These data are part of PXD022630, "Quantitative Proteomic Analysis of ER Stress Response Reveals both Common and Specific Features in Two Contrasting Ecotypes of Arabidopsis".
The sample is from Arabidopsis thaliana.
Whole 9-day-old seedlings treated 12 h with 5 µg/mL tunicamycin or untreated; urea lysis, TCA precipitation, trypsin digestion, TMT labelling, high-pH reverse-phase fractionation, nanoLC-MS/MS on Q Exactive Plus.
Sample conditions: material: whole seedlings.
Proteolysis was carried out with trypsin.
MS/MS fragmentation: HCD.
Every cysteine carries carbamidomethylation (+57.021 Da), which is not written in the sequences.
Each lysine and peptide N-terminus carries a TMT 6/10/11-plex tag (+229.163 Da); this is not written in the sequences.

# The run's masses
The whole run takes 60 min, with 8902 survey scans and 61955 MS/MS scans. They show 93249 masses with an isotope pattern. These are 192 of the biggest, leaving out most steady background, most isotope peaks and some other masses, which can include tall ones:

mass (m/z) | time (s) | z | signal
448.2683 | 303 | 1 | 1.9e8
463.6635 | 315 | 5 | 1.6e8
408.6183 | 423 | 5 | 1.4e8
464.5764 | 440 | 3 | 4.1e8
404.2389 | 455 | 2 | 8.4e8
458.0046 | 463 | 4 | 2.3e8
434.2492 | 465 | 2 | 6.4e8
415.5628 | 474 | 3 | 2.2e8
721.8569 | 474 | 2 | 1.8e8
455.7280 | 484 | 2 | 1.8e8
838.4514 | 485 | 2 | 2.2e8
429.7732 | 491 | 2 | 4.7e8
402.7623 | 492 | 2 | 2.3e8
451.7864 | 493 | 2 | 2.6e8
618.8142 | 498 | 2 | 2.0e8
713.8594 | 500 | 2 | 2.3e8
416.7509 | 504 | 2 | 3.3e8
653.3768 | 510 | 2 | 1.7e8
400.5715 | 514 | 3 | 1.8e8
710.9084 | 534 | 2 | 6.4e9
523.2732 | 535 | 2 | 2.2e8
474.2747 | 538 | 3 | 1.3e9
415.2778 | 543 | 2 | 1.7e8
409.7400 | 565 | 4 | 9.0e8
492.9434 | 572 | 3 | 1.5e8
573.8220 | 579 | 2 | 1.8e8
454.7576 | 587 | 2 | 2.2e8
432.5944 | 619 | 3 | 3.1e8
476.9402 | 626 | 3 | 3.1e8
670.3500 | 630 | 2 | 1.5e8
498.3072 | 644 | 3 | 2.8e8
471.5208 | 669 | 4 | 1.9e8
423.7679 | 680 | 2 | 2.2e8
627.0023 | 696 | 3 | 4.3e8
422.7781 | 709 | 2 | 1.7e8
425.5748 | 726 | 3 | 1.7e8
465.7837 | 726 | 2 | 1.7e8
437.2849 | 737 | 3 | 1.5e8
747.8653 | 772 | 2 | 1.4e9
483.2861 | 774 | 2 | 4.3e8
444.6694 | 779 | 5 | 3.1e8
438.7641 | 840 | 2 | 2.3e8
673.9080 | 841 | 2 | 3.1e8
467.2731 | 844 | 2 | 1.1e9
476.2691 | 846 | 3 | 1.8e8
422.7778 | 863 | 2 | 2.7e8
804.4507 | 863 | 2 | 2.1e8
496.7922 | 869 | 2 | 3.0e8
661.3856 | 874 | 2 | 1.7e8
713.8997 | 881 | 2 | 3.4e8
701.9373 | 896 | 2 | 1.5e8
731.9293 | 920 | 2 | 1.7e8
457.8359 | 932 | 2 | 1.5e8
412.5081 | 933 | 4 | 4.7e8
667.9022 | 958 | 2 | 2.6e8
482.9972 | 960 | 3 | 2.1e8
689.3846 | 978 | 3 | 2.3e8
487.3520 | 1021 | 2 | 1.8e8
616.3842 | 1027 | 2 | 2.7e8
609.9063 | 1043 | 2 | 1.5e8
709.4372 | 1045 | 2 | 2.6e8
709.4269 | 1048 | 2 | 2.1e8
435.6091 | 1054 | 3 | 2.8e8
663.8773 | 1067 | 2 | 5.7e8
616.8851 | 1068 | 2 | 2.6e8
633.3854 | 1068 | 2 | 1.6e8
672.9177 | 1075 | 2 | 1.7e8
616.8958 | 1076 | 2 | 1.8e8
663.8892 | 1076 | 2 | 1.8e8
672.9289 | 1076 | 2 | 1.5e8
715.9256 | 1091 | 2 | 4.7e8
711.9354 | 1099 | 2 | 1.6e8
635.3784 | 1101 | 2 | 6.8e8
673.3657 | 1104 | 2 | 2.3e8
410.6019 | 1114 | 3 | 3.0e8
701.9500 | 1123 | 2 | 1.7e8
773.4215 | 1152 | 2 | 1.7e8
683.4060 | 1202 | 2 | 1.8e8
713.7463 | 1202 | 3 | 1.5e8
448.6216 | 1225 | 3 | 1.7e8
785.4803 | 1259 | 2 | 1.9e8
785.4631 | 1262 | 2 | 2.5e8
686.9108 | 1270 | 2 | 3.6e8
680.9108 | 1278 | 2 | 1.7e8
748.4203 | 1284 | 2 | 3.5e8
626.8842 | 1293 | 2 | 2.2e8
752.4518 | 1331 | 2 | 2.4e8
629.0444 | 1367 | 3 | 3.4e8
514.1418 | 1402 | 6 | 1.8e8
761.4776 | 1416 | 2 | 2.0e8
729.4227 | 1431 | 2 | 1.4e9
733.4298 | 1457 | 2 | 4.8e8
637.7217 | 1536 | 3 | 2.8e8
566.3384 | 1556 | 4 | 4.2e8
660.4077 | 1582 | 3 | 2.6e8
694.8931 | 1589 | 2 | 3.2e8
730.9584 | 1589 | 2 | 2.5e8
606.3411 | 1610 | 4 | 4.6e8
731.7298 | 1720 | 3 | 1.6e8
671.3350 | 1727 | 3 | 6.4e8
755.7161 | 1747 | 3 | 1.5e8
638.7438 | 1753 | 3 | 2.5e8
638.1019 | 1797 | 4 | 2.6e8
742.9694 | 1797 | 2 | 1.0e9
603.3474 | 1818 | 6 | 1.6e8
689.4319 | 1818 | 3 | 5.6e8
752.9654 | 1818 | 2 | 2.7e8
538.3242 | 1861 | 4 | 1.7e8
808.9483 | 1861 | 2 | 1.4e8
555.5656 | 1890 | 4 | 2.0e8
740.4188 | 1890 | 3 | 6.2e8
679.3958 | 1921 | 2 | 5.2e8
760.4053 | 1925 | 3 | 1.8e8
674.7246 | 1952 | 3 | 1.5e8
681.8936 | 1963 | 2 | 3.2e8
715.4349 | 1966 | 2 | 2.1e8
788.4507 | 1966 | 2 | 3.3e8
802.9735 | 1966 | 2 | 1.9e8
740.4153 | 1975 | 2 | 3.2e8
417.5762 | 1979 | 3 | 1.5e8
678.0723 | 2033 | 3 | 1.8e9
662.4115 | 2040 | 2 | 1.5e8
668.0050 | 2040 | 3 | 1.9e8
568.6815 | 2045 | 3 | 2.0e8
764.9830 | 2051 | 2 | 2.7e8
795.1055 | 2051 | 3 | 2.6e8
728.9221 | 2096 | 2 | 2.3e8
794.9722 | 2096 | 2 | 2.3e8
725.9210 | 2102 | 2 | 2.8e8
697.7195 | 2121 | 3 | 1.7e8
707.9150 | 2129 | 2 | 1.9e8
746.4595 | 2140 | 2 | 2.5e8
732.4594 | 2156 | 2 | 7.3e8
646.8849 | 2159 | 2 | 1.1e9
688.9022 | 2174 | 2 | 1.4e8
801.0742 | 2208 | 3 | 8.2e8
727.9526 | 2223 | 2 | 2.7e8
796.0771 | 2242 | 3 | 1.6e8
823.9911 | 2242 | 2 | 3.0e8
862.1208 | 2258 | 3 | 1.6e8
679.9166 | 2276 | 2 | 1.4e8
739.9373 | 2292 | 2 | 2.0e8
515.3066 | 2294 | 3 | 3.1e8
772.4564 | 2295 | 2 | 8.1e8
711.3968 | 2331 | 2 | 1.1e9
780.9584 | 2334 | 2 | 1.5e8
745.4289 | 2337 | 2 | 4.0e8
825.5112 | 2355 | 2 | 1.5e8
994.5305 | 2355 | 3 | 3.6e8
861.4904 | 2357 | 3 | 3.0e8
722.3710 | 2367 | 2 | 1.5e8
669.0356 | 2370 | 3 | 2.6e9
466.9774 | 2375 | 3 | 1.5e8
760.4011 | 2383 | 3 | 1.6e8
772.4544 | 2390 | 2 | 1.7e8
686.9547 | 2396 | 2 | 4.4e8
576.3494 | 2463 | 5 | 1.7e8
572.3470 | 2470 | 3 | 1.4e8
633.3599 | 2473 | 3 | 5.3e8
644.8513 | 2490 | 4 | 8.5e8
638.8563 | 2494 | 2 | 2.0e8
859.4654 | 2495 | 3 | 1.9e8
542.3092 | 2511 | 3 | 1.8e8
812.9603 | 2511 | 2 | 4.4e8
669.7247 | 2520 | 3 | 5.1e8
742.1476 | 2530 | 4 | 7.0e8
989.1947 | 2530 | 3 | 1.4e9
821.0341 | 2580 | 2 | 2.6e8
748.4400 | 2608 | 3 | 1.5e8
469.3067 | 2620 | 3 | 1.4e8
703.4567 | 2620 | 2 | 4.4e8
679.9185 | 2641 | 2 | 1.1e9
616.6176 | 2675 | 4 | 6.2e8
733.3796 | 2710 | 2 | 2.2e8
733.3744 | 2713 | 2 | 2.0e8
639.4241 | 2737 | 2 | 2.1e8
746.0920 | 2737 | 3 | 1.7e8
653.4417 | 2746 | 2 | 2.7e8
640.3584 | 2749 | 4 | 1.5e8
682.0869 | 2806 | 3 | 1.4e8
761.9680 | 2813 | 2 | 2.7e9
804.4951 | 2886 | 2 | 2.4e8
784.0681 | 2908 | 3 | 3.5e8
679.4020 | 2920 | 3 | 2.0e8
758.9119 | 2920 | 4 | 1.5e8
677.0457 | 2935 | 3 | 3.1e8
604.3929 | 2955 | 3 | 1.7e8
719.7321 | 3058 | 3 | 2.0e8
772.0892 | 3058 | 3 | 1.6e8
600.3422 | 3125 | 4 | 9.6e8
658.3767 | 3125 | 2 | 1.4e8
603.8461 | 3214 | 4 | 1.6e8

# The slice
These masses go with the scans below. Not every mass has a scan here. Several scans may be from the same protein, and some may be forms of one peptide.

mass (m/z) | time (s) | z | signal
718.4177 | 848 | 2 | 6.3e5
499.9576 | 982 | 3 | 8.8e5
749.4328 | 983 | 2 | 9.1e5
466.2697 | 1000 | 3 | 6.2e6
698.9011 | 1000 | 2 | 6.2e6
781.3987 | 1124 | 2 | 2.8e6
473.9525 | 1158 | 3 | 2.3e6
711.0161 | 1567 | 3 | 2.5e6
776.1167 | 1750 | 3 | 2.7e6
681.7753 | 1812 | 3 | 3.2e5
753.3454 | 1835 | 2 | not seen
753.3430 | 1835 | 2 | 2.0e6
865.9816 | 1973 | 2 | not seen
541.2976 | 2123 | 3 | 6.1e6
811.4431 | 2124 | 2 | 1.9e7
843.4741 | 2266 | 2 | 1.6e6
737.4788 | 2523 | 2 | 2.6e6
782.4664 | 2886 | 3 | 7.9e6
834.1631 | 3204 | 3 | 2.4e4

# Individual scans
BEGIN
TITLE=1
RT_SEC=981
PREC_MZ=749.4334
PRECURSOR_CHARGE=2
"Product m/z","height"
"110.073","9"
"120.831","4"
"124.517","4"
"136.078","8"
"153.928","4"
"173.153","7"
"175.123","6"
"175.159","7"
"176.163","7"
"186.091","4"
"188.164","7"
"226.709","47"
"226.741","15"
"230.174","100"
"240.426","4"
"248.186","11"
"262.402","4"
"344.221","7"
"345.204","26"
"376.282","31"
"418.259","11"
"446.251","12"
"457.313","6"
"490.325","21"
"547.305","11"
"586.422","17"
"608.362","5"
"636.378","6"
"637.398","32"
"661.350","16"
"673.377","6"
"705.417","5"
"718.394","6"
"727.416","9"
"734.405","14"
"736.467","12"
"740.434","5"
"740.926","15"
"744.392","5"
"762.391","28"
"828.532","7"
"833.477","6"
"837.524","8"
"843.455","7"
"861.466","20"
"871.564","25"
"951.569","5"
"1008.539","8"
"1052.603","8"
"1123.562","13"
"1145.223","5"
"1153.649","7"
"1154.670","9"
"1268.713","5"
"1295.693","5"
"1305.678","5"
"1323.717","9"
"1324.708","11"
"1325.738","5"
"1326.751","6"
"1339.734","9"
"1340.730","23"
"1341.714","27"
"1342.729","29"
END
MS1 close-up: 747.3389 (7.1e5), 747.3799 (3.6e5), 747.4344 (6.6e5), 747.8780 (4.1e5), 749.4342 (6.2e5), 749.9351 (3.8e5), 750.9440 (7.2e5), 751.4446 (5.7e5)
Peak labels:
cleaved tag	230.174
y3	637.398
y1	376.282
b5	762.391
b1	345.204
y2	490.325
b6	861.466
b4	661.350
prec-NH3^2	740.926
a5	734.405
y4	736.467
b2	446.251
b3	547.305
a2	418.259
y8 M+1	1154.670
y7	1052.603
y5	837.524
b7	1008.539
b6-H2O	843.455
y8	1153.649
a6	833.477
b5-H2O	744.392
prec-H2O^2	740.434
y6	951.569
Candidate: DTTNTVFNK
Certainty: 99%
Source protein: RRM domain-containing protein (AXX17_At3g13400, A0A178VK17)

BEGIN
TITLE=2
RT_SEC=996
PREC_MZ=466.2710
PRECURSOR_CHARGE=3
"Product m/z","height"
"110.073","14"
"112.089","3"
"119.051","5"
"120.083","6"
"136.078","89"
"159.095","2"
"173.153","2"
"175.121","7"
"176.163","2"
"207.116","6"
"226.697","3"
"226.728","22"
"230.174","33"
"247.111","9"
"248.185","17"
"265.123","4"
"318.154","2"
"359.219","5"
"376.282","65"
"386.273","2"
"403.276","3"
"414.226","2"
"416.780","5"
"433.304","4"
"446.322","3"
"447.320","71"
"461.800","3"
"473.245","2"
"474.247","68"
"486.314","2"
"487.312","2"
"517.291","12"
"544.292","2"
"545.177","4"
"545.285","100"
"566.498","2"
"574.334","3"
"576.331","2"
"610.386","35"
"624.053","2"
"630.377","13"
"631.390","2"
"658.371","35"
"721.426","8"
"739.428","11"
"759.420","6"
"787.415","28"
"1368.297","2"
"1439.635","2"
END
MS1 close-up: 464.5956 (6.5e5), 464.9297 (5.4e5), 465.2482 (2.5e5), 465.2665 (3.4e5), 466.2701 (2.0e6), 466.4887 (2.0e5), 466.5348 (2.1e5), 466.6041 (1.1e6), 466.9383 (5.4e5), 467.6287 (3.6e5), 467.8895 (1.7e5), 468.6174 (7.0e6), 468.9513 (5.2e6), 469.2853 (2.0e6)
Peak labels:
b3	545.285
immonium Y	136.078
y2	447.320
b2	474.247
y1	376.282
b4	658.371
y3	610.386
cleaved tag	230.174
b5	787.415
a4	630.377
a3	517.291
y4	739.428
y4-H2O	721.426
a5	759.420
b1	359.219
a4 M+1	631.390
Candidate: EDAIEYAK
Certainty: 99%
Source protein: Conserved oligomeric Golgi complex subunit 2 (AT9943_LOCUS16582, A0A7G2F0N3)

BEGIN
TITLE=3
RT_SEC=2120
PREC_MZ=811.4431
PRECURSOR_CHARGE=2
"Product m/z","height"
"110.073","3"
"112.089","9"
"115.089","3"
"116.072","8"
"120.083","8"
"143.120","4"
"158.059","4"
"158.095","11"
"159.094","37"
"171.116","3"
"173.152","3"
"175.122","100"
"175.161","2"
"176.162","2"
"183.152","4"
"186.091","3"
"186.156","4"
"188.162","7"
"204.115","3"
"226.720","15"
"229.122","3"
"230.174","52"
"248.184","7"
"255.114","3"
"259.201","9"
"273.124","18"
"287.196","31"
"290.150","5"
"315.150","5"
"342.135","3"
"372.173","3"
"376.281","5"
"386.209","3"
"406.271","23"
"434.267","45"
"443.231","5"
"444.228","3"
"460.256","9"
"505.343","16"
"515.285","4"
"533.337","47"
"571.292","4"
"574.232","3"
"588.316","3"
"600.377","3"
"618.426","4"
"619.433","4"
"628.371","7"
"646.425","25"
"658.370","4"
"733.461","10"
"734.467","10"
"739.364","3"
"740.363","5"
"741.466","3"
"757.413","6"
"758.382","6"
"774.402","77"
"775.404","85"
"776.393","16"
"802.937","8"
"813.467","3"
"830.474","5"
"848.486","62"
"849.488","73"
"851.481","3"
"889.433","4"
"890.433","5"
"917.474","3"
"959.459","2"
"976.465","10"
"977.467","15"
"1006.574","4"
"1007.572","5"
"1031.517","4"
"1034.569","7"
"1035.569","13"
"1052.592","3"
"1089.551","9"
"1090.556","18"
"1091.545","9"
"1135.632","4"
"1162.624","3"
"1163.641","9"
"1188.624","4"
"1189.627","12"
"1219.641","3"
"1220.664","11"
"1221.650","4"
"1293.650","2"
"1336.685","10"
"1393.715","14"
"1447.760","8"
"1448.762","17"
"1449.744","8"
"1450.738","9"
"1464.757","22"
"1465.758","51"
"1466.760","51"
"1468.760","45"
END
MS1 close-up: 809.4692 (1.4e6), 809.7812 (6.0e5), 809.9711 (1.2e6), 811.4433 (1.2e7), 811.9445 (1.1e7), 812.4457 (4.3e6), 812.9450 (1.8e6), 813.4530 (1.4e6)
Peak labels:
y1	175.122
y6	774.402
b6	848.486
cleaved tag	230.174
b3	533.337
b2	434.267
immonium W	159.094
b1	287.196
b4	646.425
a2	406.271
y2-NH3	273.124
a3	505.343
y1-NH3	158.095
y8	976.465
b5	733.461
immonium R-NH3	112.089
y4	460.256
y9	1089.551
a1	259.201
prec-NH3^2	802.937
immonium F	120.083
b11	1447.760
b7	1034.569
internal WQ	315.150
y2	290.150
y4-NH3	443.231
b6-H2O	830.474
y7	889.433
internal GI-CO	143.120
a7	1006.574
y5-NH3	571.292
y10	1188.624
a4	618.426
internal WQG	372.173
internal GI	171.116
b9	1219.641
b8	1162.624
y5	588.316
internal QG	186.091
y4-NH3 M+1	444.228
y3-NH3	386.209
internal ID	229.122
Candidate: GFVISDWQGIDR
Certainty: 99%
Source protein: Glycosyl hydrolase family protein (BGLC1, A0A1P8BG25)

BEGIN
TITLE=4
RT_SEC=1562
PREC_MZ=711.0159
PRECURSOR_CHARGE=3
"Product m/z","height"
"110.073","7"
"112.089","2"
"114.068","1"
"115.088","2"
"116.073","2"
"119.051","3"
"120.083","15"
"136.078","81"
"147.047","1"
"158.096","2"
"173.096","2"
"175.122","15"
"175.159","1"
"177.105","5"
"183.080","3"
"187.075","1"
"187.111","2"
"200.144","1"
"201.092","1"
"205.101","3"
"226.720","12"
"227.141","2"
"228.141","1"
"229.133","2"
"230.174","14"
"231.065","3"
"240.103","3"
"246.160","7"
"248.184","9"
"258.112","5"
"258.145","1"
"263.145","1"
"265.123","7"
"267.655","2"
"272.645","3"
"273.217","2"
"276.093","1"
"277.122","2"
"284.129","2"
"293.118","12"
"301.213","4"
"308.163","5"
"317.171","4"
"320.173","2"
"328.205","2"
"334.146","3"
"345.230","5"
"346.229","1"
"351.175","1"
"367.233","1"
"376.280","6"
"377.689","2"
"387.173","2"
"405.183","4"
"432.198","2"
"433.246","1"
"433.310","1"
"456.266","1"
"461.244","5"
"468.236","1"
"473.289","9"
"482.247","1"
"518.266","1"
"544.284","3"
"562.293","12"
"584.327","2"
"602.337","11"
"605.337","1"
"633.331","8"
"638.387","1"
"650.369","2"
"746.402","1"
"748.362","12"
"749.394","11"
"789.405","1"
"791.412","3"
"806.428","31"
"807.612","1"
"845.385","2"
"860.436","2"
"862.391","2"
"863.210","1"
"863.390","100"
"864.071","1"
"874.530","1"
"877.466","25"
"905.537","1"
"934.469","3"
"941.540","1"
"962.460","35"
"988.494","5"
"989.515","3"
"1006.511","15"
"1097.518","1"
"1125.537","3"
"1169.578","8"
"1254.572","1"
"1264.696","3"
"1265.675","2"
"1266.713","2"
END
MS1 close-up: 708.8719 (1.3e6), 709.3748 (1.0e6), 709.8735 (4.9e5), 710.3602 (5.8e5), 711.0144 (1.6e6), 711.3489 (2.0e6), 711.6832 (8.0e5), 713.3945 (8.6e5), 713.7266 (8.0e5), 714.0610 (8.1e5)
Peak labels:
b6	863.390
immonium Y	136.078
b7	962.460
y7	806.428
y8	877.466
y9	1006.511
y1	175.122
immonium F	120.083
cleaved tag	230.174
b3	562.293
b5	748.362
internal YE	293.118
y5	602.337
y4	473.289
y10	1169.578
b4	633.331
y2	246.160
internal YE-CO	265.123
internal EQ	258.112
internal GF-CO	177.105
b2	461.244
y9-H2O	988.494
y3	345.230
internal FEQ	405.183
b1	301.213
internal DD	231.065
internal GF	205.101
b3-H2O	544.284
internal GFE	334.146
a7	934.469
internal EA-H2O	183.080
internal EQ-H2O	240.103
y1-NH3	158.096
y3-NH3	328.205
a1	273.217
internal FE	277.122
y5-H2O	584.327
immonium R-NH3	112.089
b6-H2O	845.385
y8-NH3	860.436
y2-NH3	229.133
internal FEQ-H2O	387.173
internal TA	173.096
b9	1254.572
internal EA	201.092
a4	605.337
internal QV-CO	200.144
internal QV	228.141
y3 M+1	346.229
y7-NH3	789.405
internal VY	263.145
y4-NH3	456.266
a2	433.246
internal AD	187.075
Candidate: ACTADDVYEAGFEQVAR
Certainty: 99%
Source protein: AT3g61540/F2A19_140 (F2A19.140, Q9M314)

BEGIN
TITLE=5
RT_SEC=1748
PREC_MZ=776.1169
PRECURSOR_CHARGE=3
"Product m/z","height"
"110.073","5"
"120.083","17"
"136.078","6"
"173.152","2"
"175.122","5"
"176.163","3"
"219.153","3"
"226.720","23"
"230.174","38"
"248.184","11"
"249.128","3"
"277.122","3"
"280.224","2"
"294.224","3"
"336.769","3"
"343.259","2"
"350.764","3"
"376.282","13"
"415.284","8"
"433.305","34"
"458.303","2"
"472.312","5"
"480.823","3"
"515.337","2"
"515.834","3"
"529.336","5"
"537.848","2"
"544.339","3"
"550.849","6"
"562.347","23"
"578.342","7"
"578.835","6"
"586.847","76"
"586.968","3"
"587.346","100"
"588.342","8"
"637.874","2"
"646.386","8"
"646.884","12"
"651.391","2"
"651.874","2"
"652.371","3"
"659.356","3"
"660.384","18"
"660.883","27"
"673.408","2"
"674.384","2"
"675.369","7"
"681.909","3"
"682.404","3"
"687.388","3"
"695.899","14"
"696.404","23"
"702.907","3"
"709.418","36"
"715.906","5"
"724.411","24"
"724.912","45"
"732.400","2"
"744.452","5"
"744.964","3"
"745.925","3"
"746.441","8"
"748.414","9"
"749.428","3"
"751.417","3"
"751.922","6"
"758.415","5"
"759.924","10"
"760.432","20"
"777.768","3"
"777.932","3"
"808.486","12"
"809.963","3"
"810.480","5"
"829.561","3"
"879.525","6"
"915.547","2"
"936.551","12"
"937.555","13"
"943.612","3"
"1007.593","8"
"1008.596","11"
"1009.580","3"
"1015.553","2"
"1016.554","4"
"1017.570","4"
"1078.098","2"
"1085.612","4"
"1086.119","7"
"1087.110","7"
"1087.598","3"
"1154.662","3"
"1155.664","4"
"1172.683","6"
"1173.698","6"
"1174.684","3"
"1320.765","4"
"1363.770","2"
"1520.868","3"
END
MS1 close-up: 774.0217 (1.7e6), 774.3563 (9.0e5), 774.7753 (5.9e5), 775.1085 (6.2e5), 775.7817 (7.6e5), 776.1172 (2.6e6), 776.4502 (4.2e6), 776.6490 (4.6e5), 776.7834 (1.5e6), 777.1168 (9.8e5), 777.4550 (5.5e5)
Peak labels:
b6^2 M+1	587.346
b6^2	586.847
cleaved tag	230.174
y4	709.418
y2	433.305
b7^2 M+1	660.883
b9^2	724.411
b8^2 M+1	696.404
y3	562.347
b7^2	660.384
immonium F	120.083
b8^2	695.899
y7 M+1	937.555
y1	376.282
y5	808.486
y7	936.551
b10^2	759.924
b3^2	415.284
y8	1007.593
b6-NH3^2	578.342
b6-NH3^2 M+1	578.835
b6 M+1	1173.698
y6	879.525
b6	1172.683
b9-NH3^2	715.906
b4^2	472.312
b5^2	529.336
b6-NH3	1155.664
y9	1154.662
b10-NH3^2	751.417
y3-H2O	544.339
b8-NH3^2	687.388
b2^2	350.764
b4	943.612
b1^2	294.224
internal FE	277.122
b6 M+2	1174.684
b3	829.561
internal FE-CO	249.128
b7-NH3^2 M+1	652.371
b7-NH3^2	651.874
Candidate: KLENNDFAGAVFEGK
Certainty: 99%
Source protein: Large ribosomal subunit protein uL10c (RPL10, Q9FY50)

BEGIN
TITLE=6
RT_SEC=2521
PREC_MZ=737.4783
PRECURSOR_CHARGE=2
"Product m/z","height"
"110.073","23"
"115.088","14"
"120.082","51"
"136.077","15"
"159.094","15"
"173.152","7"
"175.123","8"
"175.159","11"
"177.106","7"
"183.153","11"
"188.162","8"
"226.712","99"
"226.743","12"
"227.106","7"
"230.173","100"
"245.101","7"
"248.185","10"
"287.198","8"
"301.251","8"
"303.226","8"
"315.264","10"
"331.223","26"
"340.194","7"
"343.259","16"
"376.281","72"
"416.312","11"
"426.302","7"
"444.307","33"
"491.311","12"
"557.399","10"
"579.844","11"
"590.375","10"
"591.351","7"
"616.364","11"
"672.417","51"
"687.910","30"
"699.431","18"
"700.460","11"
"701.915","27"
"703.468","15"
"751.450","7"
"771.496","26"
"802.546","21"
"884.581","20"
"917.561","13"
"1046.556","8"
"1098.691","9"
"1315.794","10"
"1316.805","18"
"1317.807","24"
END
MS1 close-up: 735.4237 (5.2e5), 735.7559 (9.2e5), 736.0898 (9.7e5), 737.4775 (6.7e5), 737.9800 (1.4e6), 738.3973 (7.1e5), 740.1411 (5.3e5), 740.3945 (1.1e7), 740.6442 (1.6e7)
Peak labels:
cleaved tag	230.173
y1	376.281
b4	672.417
b2	444.307
b1	331.223
b5	771.496
y5	802.546
b6	884.581
y4	703.468
y6	917.561
y2	491.311
a2	416.312
y3	590.375
b3	557.399
b8	1098.691
a1	303.226
b2-H2O	426.302
Candidate: TIIDVIVDK
Certainty: 99%
Source protein: Conserved oligomeric Golgi complex subunit 2 (AT9943_LOCUS16582, A0A7G2F0N3)

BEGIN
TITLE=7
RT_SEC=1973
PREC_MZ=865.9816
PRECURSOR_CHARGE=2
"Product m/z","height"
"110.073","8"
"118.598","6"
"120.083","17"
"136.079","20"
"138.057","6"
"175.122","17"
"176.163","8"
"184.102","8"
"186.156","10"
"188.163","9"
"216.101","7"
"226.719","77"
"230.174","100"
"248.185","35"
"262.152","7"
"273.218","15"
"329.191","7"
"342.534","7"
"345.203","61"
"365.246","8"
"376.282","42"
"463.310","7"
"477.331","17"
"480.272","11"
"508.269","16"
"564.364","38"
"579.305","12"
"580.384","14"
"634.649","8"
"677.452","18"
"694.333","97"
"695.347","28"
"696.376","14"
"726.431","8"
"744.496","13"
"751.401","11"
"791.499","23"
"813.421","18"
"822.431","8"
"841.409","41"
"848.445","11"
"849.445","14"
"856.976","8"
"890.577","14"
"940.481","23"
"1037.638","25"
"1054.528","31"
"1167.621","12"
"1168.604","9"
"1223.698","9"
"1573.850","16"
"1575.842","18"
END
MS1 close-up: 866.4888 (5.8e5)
Peak labels:
cleaved tag	230.174
b4	694.333
b1	345.203
y1	376.282
b5	841.409
y3	564.364
b7	1054.528
b4 M+1	695.347
y7	1037.638
b6	940.481
y5	791.499
immonium Y	136.079
a5	813.421
y4	677.452
immonium F	120.083
y2	477.331
b2	508.269
y6	890.577
b8	1167.621
b3	579.305
a2	480.272
y9	1223.698
b8 M+1	1168.604
prec-H2O^2	856.976
Candidate: DYADFVNLSTK
Certainty: 99%
Source protein: Conserved oligomeric Golgi complex subunit 2 (AT9943_LOCUS16582, A0A7G2F0N3)

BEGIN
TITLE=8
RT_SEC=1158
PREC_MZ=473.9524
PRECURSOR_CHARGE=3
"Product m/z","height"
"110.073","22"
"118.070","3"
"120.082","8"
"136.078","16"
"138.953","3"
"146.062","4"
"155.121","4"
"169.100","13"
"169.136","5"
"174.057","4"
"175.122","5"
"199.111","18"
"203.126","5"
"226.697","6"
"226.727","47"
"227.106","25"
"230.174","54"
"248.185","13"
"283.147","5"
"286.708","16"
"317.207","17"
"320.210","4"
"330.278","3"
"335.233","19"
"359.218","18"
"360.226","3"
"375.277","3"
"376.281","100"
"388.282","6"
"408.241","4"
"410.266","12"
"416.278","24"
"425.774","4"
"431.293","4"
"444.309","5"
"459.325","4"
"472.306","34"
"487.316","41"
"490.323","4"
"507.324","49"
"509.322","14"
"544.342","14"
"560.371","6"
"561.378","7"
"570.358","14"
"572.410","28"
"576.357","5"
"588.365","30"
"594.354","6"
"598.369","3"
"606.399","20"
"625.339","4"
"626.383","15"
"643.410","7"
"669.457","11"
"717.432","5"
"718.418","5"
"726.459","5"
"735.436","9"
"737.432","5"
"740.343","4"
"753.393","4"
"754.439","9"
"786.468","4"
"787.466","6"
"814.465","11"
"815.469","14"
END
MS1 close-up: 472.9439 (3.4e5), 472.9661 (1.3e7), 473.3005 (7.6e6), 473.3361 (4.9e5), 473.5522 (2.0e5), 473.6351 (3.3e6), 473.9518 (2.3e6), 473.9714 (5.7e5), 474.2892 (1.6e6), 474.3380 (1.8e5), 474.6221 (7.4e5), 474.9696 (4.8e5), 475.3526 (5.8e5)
Peak labels:
y1	376.281
cleaved tag	230.174
y2	507.324
b3	487.316
b4	588.365
internal PE	227.106
b2	416.278
y3	606.399
y4-H2O^2	359.218
internal TP	199.111
b1	317.207
y5-NH3	815.469
b4-H2O	570.358
b6	814.465
y4	735.436
a2	388.282
a4	560.371
y4-H2O	717.432
y4-NH3	718.418
a6	786.468
y5-NH3^2	408.241
a3	459.325
Candidate: SVATPEVMK
Certainty: 99%
Source protein: Glycosyl hydrolase family protein (BGLC1, A0A1P8BG25)

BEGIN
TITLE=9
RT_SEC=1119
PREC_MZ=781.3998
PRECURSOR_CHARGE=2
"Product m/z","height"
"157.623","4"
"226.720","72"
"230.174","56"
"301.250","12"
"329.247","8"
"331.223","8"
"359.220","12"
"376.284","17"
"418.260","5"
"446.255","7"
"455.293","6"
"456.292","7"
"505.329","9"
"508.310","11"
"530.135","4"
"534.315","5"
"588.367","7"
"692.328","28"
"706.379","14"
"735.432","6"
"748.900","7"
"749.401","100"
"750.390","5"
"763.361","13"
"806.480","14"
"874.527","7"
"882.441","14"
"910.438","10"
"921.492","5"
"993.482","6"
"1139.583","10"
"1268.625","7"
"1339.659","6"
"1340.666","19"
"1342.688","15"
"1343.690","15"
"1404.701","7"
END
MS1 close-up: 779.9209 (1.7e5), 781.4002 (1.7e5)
Peak labels:
prec-CH4SO^2	749.401
cleaved tag	230.174
b4	692.328
y1	376.284
a6	882.441
y5-CH4SO	806.480
b5	763.361
b1	359.220
b6	910.438
y8-CH4SO	1139.583
y2	505.329
a1	331.223
y3-CH4SO	588.367
b2	446.255
y4-CH4SO	735.432
b7-CH4SO	993.482
a2	418.260
Candidate: ESMDAFM[+15.9949]EK
Certainty: 99%
Source protein: Conserved oligomeric Golgi complex subunit 2 (AT9943_LOCUS16582, A0A7G2F0N3)

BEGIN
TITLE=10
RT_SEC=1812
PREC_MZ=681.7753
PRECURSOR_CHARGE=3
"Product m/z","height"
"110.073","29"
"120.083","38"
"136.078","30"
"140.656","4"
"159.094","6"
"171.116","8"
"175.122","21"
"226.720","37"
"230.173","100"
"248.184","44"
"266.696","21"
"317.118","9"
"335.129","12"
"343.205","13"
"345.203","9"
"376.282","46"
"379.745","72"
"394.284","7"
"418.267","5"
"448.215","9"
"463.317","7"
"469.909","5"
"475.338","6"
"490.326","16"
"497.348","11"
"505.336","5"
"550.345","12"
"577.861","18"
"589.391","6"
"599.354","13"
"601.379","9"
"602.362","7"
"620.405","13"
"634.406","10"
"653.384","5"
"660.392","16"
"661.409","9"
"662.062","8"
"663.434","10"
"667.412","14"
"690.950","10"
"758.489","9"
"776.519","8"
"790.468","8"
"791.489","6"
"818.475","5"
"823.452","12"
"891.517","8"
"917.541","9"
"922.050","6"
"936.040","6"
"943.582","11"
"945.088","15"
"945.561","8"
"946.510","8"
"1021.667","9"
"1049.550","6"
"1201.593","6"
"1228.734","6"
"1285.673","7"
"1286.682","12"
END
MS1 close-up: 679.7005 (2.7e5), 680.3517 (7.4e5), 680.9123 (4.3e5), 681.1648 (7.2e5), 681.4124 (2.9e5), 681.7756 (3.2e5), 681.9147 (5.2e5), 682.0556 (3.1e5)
Peak labels:
cleaved tag	230.173
y1	376.282
b6^2	577.861
y3	550.345
b7^2	634.406
y4	663.434
b8^2	690.950
b1	345.203
y5	776.519
y2	463.317
Candidate: DLKPQNLLLSSK
Certainty: 99%
Source protein: Serine/threonine-protein kinase ATG1a (ATG1A, Q94C95)

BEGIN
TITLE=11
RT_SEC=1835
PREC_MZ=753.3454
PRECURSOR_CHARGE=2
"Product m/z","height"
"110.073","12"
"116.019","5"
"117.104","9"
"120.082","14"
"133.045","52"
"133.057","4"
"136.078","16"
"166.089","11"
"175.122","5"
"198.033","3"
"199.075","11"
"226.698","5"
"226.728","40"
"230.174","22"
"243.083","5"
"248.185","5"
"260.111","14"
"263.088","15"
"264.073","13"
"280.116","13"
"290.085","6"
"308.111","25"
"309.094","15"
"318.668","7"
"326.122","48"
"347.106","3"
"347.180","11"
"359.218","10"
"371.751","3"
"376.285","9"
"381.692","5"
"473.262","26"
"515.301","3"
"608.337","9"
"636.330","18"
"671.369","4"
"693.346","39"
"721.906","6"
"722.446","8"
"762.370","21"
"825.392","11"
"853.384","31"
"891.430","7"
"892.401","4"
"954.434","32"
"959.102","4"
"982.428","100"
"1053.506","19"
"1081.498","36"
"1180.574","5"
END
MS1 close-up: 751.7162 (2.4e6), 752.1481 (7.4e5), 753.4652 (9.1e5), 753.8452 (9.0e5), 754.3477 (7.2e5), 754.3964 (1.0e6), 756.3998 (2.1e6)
Peak labels:
b6	982.428
immonium C(cam)	133.045
y2	326.122
b4	693.346
b7	1081.498
a6	954.434
b5	853.384
b2	473.262
y2-H2O	308.111
cleaved tag	230.174
a7	1053.506
b3	636.330
immonium Y	136.078
immonium F	120.082
internal VC	260.111
y1	166.089
a5	825.392
b1	359.218
a3	608.337
internal CE	290.085
b8	1180.574
internal GCE	347.106
Candidate: ENYGCEVVCF
Certainty: 99%
Source protein: Conserved oligomeric Golgi complex subunit 2 (AT9943_LOCUS16582, A0A7G2F0N3)

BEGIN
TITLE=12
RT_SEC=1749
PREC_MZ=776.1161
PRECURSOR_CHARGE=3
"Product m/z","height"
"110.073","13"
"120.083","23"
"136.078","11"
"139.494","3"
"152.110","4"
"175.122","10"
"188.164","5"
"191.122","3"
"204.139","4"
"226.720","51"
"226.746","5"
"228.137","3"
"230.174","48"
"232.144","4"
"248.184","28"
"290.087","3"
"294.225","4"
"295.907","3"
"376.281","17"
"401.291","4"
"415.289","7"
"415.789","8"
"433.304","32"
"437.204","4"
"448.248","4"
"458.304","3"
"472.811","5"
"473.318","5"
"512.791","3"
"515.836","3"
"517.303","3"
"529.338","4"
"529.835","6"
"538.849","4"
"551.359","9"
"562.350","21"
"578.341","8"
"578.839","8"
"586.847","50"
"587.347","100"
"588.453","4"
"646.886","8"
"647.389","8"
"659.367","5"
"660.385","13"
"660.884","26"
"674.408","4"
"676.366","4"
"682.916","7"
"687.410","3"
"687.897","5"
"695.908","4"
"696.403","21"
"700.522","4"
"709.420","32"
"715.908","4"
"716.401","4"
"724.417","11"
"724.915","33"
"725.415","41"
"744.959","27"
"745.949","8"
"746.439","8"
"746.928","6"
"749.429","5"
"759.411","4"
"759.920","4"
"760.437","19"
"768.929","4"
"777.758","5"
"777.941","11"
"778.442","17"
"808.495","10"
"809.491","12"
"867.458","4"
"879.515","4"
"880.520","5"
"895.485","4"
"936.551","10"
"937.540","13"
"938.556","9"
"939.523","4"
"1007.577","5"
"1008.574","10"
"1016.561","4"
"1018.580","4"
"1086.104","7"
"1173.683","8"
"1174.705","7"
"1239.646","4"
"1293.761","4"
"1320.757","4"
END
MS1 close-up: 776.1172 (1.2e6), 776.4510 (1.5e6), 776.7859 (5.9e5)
The same precursor as scan 5 and at about the same time. The peaks in common include that scan's y1, y2, y3, y4, y5, y6, y7 and y8.
Peak labels:
b6^2	586.847
cleaved tag	230.174
y4	709.420
y2	433.304
immonium F	120.083
y3	562.350
y1	376.281
b7^2	660.385
b9^2	724.417
y5	808.495
y7	936.551
b6-NH3^2 M+1	578.839
b6-NH3^2	578.341
b3^2	415.289
y8	1007.577
b10^2	759.920
b9-NH3^2 M+1	716.401
b9-NH3^2	715.908
b1^2	294.225
b2	700.522
b5^2	529.338
b8^2	695.908
y6	879.515
internal GAV	228.137
Candidate: KLENNDFAGAVFEGK
Certainty: 99%
Source protein: Large ribosomal subunit protein uL10c (RPL10, Q9FY50)

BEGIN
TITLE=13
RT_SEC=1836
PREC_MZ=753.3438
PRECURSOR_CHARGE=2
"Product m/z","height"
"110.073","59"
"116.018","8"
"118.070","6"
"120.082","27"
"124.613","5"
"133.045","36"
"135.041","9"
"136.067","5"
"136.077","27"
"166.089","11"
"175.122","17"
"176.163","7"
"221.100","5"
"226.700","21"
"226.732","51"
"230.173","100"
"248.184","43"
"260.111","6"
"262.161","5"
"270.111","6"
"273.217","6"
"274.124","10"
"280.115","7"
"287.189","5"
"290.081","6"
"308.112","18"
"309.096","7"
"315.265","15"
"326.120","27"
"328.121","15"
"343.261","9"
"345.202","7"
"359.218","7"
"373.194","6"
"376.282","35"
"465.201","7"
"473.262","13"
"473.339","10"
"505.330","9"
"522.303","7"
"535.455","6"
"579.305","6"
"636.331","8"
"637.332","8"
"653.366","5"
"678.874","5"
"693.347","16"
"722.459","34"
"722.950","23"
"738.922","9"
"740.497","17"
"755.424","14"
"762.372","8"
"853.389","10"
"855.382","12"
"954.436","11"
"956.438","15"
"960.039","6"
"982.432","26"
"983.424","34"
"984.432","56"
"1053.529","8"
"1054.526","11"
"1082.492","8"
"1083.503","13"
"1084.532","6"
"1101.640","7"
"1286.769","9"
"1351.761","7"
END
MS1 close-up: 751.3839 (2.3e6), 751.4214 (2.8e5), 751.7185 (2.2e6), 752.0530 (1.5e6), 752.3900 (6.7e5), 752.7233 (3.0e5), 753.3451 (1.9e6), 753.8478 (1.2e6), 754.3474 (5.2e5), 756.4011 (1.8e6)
Same precursor as scan 11 and at about the same time. The peaks in common include scan 11's b1, b2, b3, b4, b5, b6, y1 and y2.
Peak labels:
cleaved tag	230.173
immonium C(cam)	133.045
y2	326.120
immonium Y	136.077
immonium F	120.082
b6	982.432
y2-H2O	308.112
b4	693.347
b2	473.262
a6	954.436
y1	166.089
b5	853.389
b3	636.331
b1	359.218
Candidate: ENYGCEVVCF
Certainty: 95%
Source protein: Conserved oligomeric Golgi complex subunit 2 (AT9943_LOCUS16582, A0A7G2F0N3)

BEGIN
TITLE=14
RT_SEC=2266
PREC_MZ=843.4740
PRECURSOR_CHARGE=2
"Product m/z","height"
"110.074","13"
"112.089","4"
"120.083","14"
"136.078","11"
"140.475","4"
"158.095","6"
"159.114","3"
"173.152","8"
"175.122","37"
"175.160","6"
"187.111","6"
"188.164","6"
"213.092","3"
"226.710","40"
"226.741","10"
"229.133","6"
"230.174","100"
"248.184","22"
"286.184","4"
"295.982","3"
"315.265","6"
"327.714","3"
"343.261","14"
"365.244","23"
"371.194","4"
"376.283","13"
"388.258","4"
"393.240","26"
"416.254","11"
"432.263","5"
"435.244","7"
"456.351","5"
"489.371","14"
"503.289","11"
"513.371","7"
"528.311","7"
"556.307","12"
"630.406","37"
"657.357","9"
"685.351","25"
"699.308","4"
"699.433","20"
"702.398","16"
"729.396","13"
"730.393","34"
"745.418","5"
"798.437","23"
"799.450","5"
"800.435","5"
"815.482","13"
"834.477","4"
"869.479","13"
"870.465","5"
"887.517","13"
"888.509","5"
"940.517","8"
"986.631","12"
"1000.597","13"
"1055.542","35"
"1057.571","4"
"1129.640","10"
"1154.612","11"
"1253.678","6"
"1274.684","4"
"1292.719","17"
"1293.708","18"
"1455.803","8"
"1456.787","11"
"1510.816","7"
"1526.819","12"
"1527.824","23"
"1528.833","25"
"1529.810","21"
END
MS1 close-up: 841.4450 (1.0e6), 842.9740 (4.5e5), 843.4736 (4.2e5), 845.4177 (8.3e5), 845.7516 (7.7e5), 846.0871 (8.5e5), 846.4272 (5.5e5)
Peak labels:
cleaved tag	230.174
y6	630.406
y1	175.122
b7	1055.542
b1	393.240
b3	685.351
a1	365.244
b4	798.437
y12 M+1	1293.708
y12	1292.719
b5	869.479
y9	887.517
y10	1000.597
b2	556.307
immonium Y	136.078
b8	1154.612
y11	1129.640
a3	657.357
b6	940.517
a2	528.311
b12	1510.816
b9	1253.678
y1-NH3	158.095
y2-NH3	229.133
y4	432.263
y9 M+1	888.509
y8-NH3	799.450
y12-H2O	1274.684
internal VVS	286.184
internal LAAD	371.194
immonium R-NH3	112.089
Candidate: YYELAADVVSVAR selected as M+1
Certainty: 99%
Source protein: Conserved oligomeric Golgi complex subunit 2 (AT9943_LOCUS16582, A0A7G2F0N3)

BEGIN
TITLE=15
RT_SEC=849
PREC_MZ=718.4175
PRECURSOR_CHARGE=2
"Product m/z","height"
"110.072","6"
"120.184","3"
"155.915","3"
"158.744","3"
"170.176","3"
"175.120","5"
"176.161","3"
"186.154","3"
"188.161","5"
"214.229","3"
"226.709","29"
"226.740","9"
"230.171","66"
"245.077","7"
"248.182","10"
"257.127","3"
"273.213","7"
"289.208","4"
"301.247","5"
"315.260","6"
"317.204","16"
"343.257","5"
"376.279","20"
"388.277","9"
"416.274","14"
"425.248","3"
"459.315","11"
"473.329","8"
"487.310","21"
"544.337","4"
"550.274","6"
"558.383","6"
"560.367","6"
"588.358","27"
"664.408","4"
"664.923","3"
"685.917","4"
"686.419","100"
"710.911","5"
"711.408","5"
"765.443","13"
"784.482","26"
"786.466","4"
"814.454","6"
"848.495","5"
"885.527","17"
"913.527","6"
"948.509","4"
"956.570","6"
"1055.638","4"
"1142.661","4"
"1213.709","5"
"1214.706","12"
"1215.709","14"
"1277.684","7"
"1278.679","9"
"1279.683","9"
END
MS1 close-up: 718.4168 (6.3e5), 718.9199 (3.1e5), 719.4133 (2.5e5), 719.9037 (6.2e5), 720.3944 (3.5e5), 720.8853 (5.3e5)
Compared with scan 8, this peptide measures about 15.99 Da heavier. Recurring here: scan 8's b1, b2, b3, b4, b6 and y1.
Peak labels:
prec-CH4SO^2	686.419
cleaved tag	230.171
b4	588.358
y5-CH4SO	784.482
b3	487.310
y1	376.279
a7	885.527
b1	317.204
b2	416.274
a3	459.315
a2	388.277
a4	560.367
b7	913.527
b6	814.454
y3-CH4SO	558.383
y7-CH4SO	956.570
a6	786.466
y8-CH4SO	1055.638
a1	289.208
Candidate: SVATPEVM[+15.9949]K
Certainty: 90%
Source protein: Glycosyl hydrolase family protein (BGLC1, A0A1P8BG25)

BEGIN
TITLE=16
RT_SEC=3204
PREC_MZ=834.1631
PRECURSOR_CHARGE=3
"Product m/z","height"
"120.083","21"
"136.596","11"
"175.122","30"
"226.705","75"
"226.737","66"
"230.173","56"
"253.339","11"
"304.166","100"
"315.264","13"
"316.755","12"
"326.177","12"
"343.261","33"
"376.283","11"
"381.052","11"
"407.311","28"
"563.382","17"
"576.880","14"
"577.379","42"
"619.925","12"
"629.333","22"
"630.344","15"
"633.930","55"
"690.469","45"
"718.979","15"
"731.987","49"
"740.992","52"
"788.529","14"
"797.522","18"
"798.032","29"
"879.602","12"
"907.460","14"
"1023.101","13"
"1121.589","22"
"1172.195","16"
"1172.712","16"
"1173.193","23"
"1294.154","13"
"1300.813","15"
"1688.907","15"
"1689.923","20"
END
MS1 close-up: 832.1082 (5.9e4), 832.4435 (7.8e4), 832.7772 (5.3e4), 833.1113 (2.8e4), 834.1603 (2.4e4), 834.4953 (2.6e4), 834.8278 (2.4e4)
Peak labels:
y2	304.166
cleaved tag	230.173
b8^2	633.930
b10^2	740.992
b10-H2O^2	731.987
b9^2	690.469
b7^2	577.379
b1	343.261
y1	175.122
b11^2 M+1	798.032
b3^2	407.311
y9	1121.589
y5	629.333
immonium F	120.083
b11^2	797.522
y5 M+1	630.344
y7	907.460
b11-H2O^2	788.529
a1	315.264
y16^2	1023.101
internal PID	326.177
Candidate: LLKPGGELITLMFPIDER
Certainty: 99%
Source protein: hypothetical protein (AT9943_LOCUS9372, A0A7G2EHY1)

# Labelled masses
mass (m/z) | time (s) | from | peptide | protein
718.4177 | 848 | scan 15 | SVATPEVM[+15.9949]K | BGLC1
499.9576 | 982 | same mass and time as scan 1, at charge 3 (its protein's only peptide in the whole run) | DTTNTVFNK | RRM domain-containing protein (A0A178VK17) (rests on one peptide)
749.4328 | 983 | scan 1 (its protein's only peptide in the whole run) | DTTNTVFNK | RRM domain-containing protein (A0A178VK17) (rests on one peptide)
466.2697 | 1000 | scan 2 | EDAIEYAK | Conserved oligomeric Golgi complex subunit 2 (A0A7G2F0N3)
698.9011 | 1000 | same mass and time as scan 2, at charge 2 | EDAIEYAK | Conserved oligomeric Golgi complex subunit 2 (A0A7G2F0N3)
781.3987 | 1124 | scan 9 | ESMDAFM[+15.9949]EK | Conserved oligomeric Golgi complex subunit 2 (A0A7G2F0N3)
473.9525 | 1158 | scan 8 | SVATPEVMK | BGLC1
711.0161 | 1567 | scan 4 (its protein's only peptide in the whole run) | ACTADDVYEAGFEQVAR | F2A19.140 (rests on one peptide)
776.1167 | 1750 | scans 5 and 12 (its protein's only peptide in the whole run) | KLENNDFAGAVFEGK | RPL10 (rests on one peptide)
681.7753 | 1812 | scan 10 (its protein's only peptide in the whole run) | DLKPQNLLLSSK | ATG1A (rests on one peptide)
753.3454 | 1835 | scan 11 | ENYGCEVVCF | Conserved oligomeric Golgi complex subunit 2 (A0A7G2F0N3)
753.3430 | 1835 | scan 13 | ENYGCEVVCF | Conserved oligomeric Golgi complex subunit 2 (A0A7G2F0N3)
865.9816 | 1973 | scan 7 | DYADFVNLSTK | Conserved oligomeric Golgi complex subunit 2 (A0A7G2F0N3)
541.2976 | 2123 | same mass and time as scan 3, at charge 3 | GFVISDWQGIDR | BGLC1
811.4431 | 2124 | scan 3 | GFVISDWQGIDR | BGLC1
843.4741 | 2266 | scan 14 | YYELAADVVSVAR selected as M+1 | Conserved oligomeric Golgi complex subunit 2 (A0A7G2F0N3)
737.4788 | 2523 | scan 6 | TIIDVIVDK | Conserved oligomeric Golgi complex subunit 2 (A0A7G2F0N3)
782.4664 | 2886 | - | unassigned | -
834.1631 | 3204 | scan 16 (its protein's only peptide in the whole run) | LLKPGGELITLMFPIDER | hypothetical protein (A0A7G2EHY1) (rests on one peptide)

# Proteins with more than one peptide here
- Scans 2, 6, 7, 9, 11, 13 and 14: 6 peptides of Conserved oligomeric Golgi complex subunit 2 (AT9943_LOCUS16582, A0A7G2F0N3). These scans cover residues 83-93, 586-594, 664-676, 848-857, 978-985 and 1147-1155 of its 1224 residues.
- Scans 3, 8 and 15: 2 peptides of Glycosyl hydrolase family protein (BGLC1, A0A1P8BG25). These scans cover residues 137-145 and 378-389 of its 702 residues.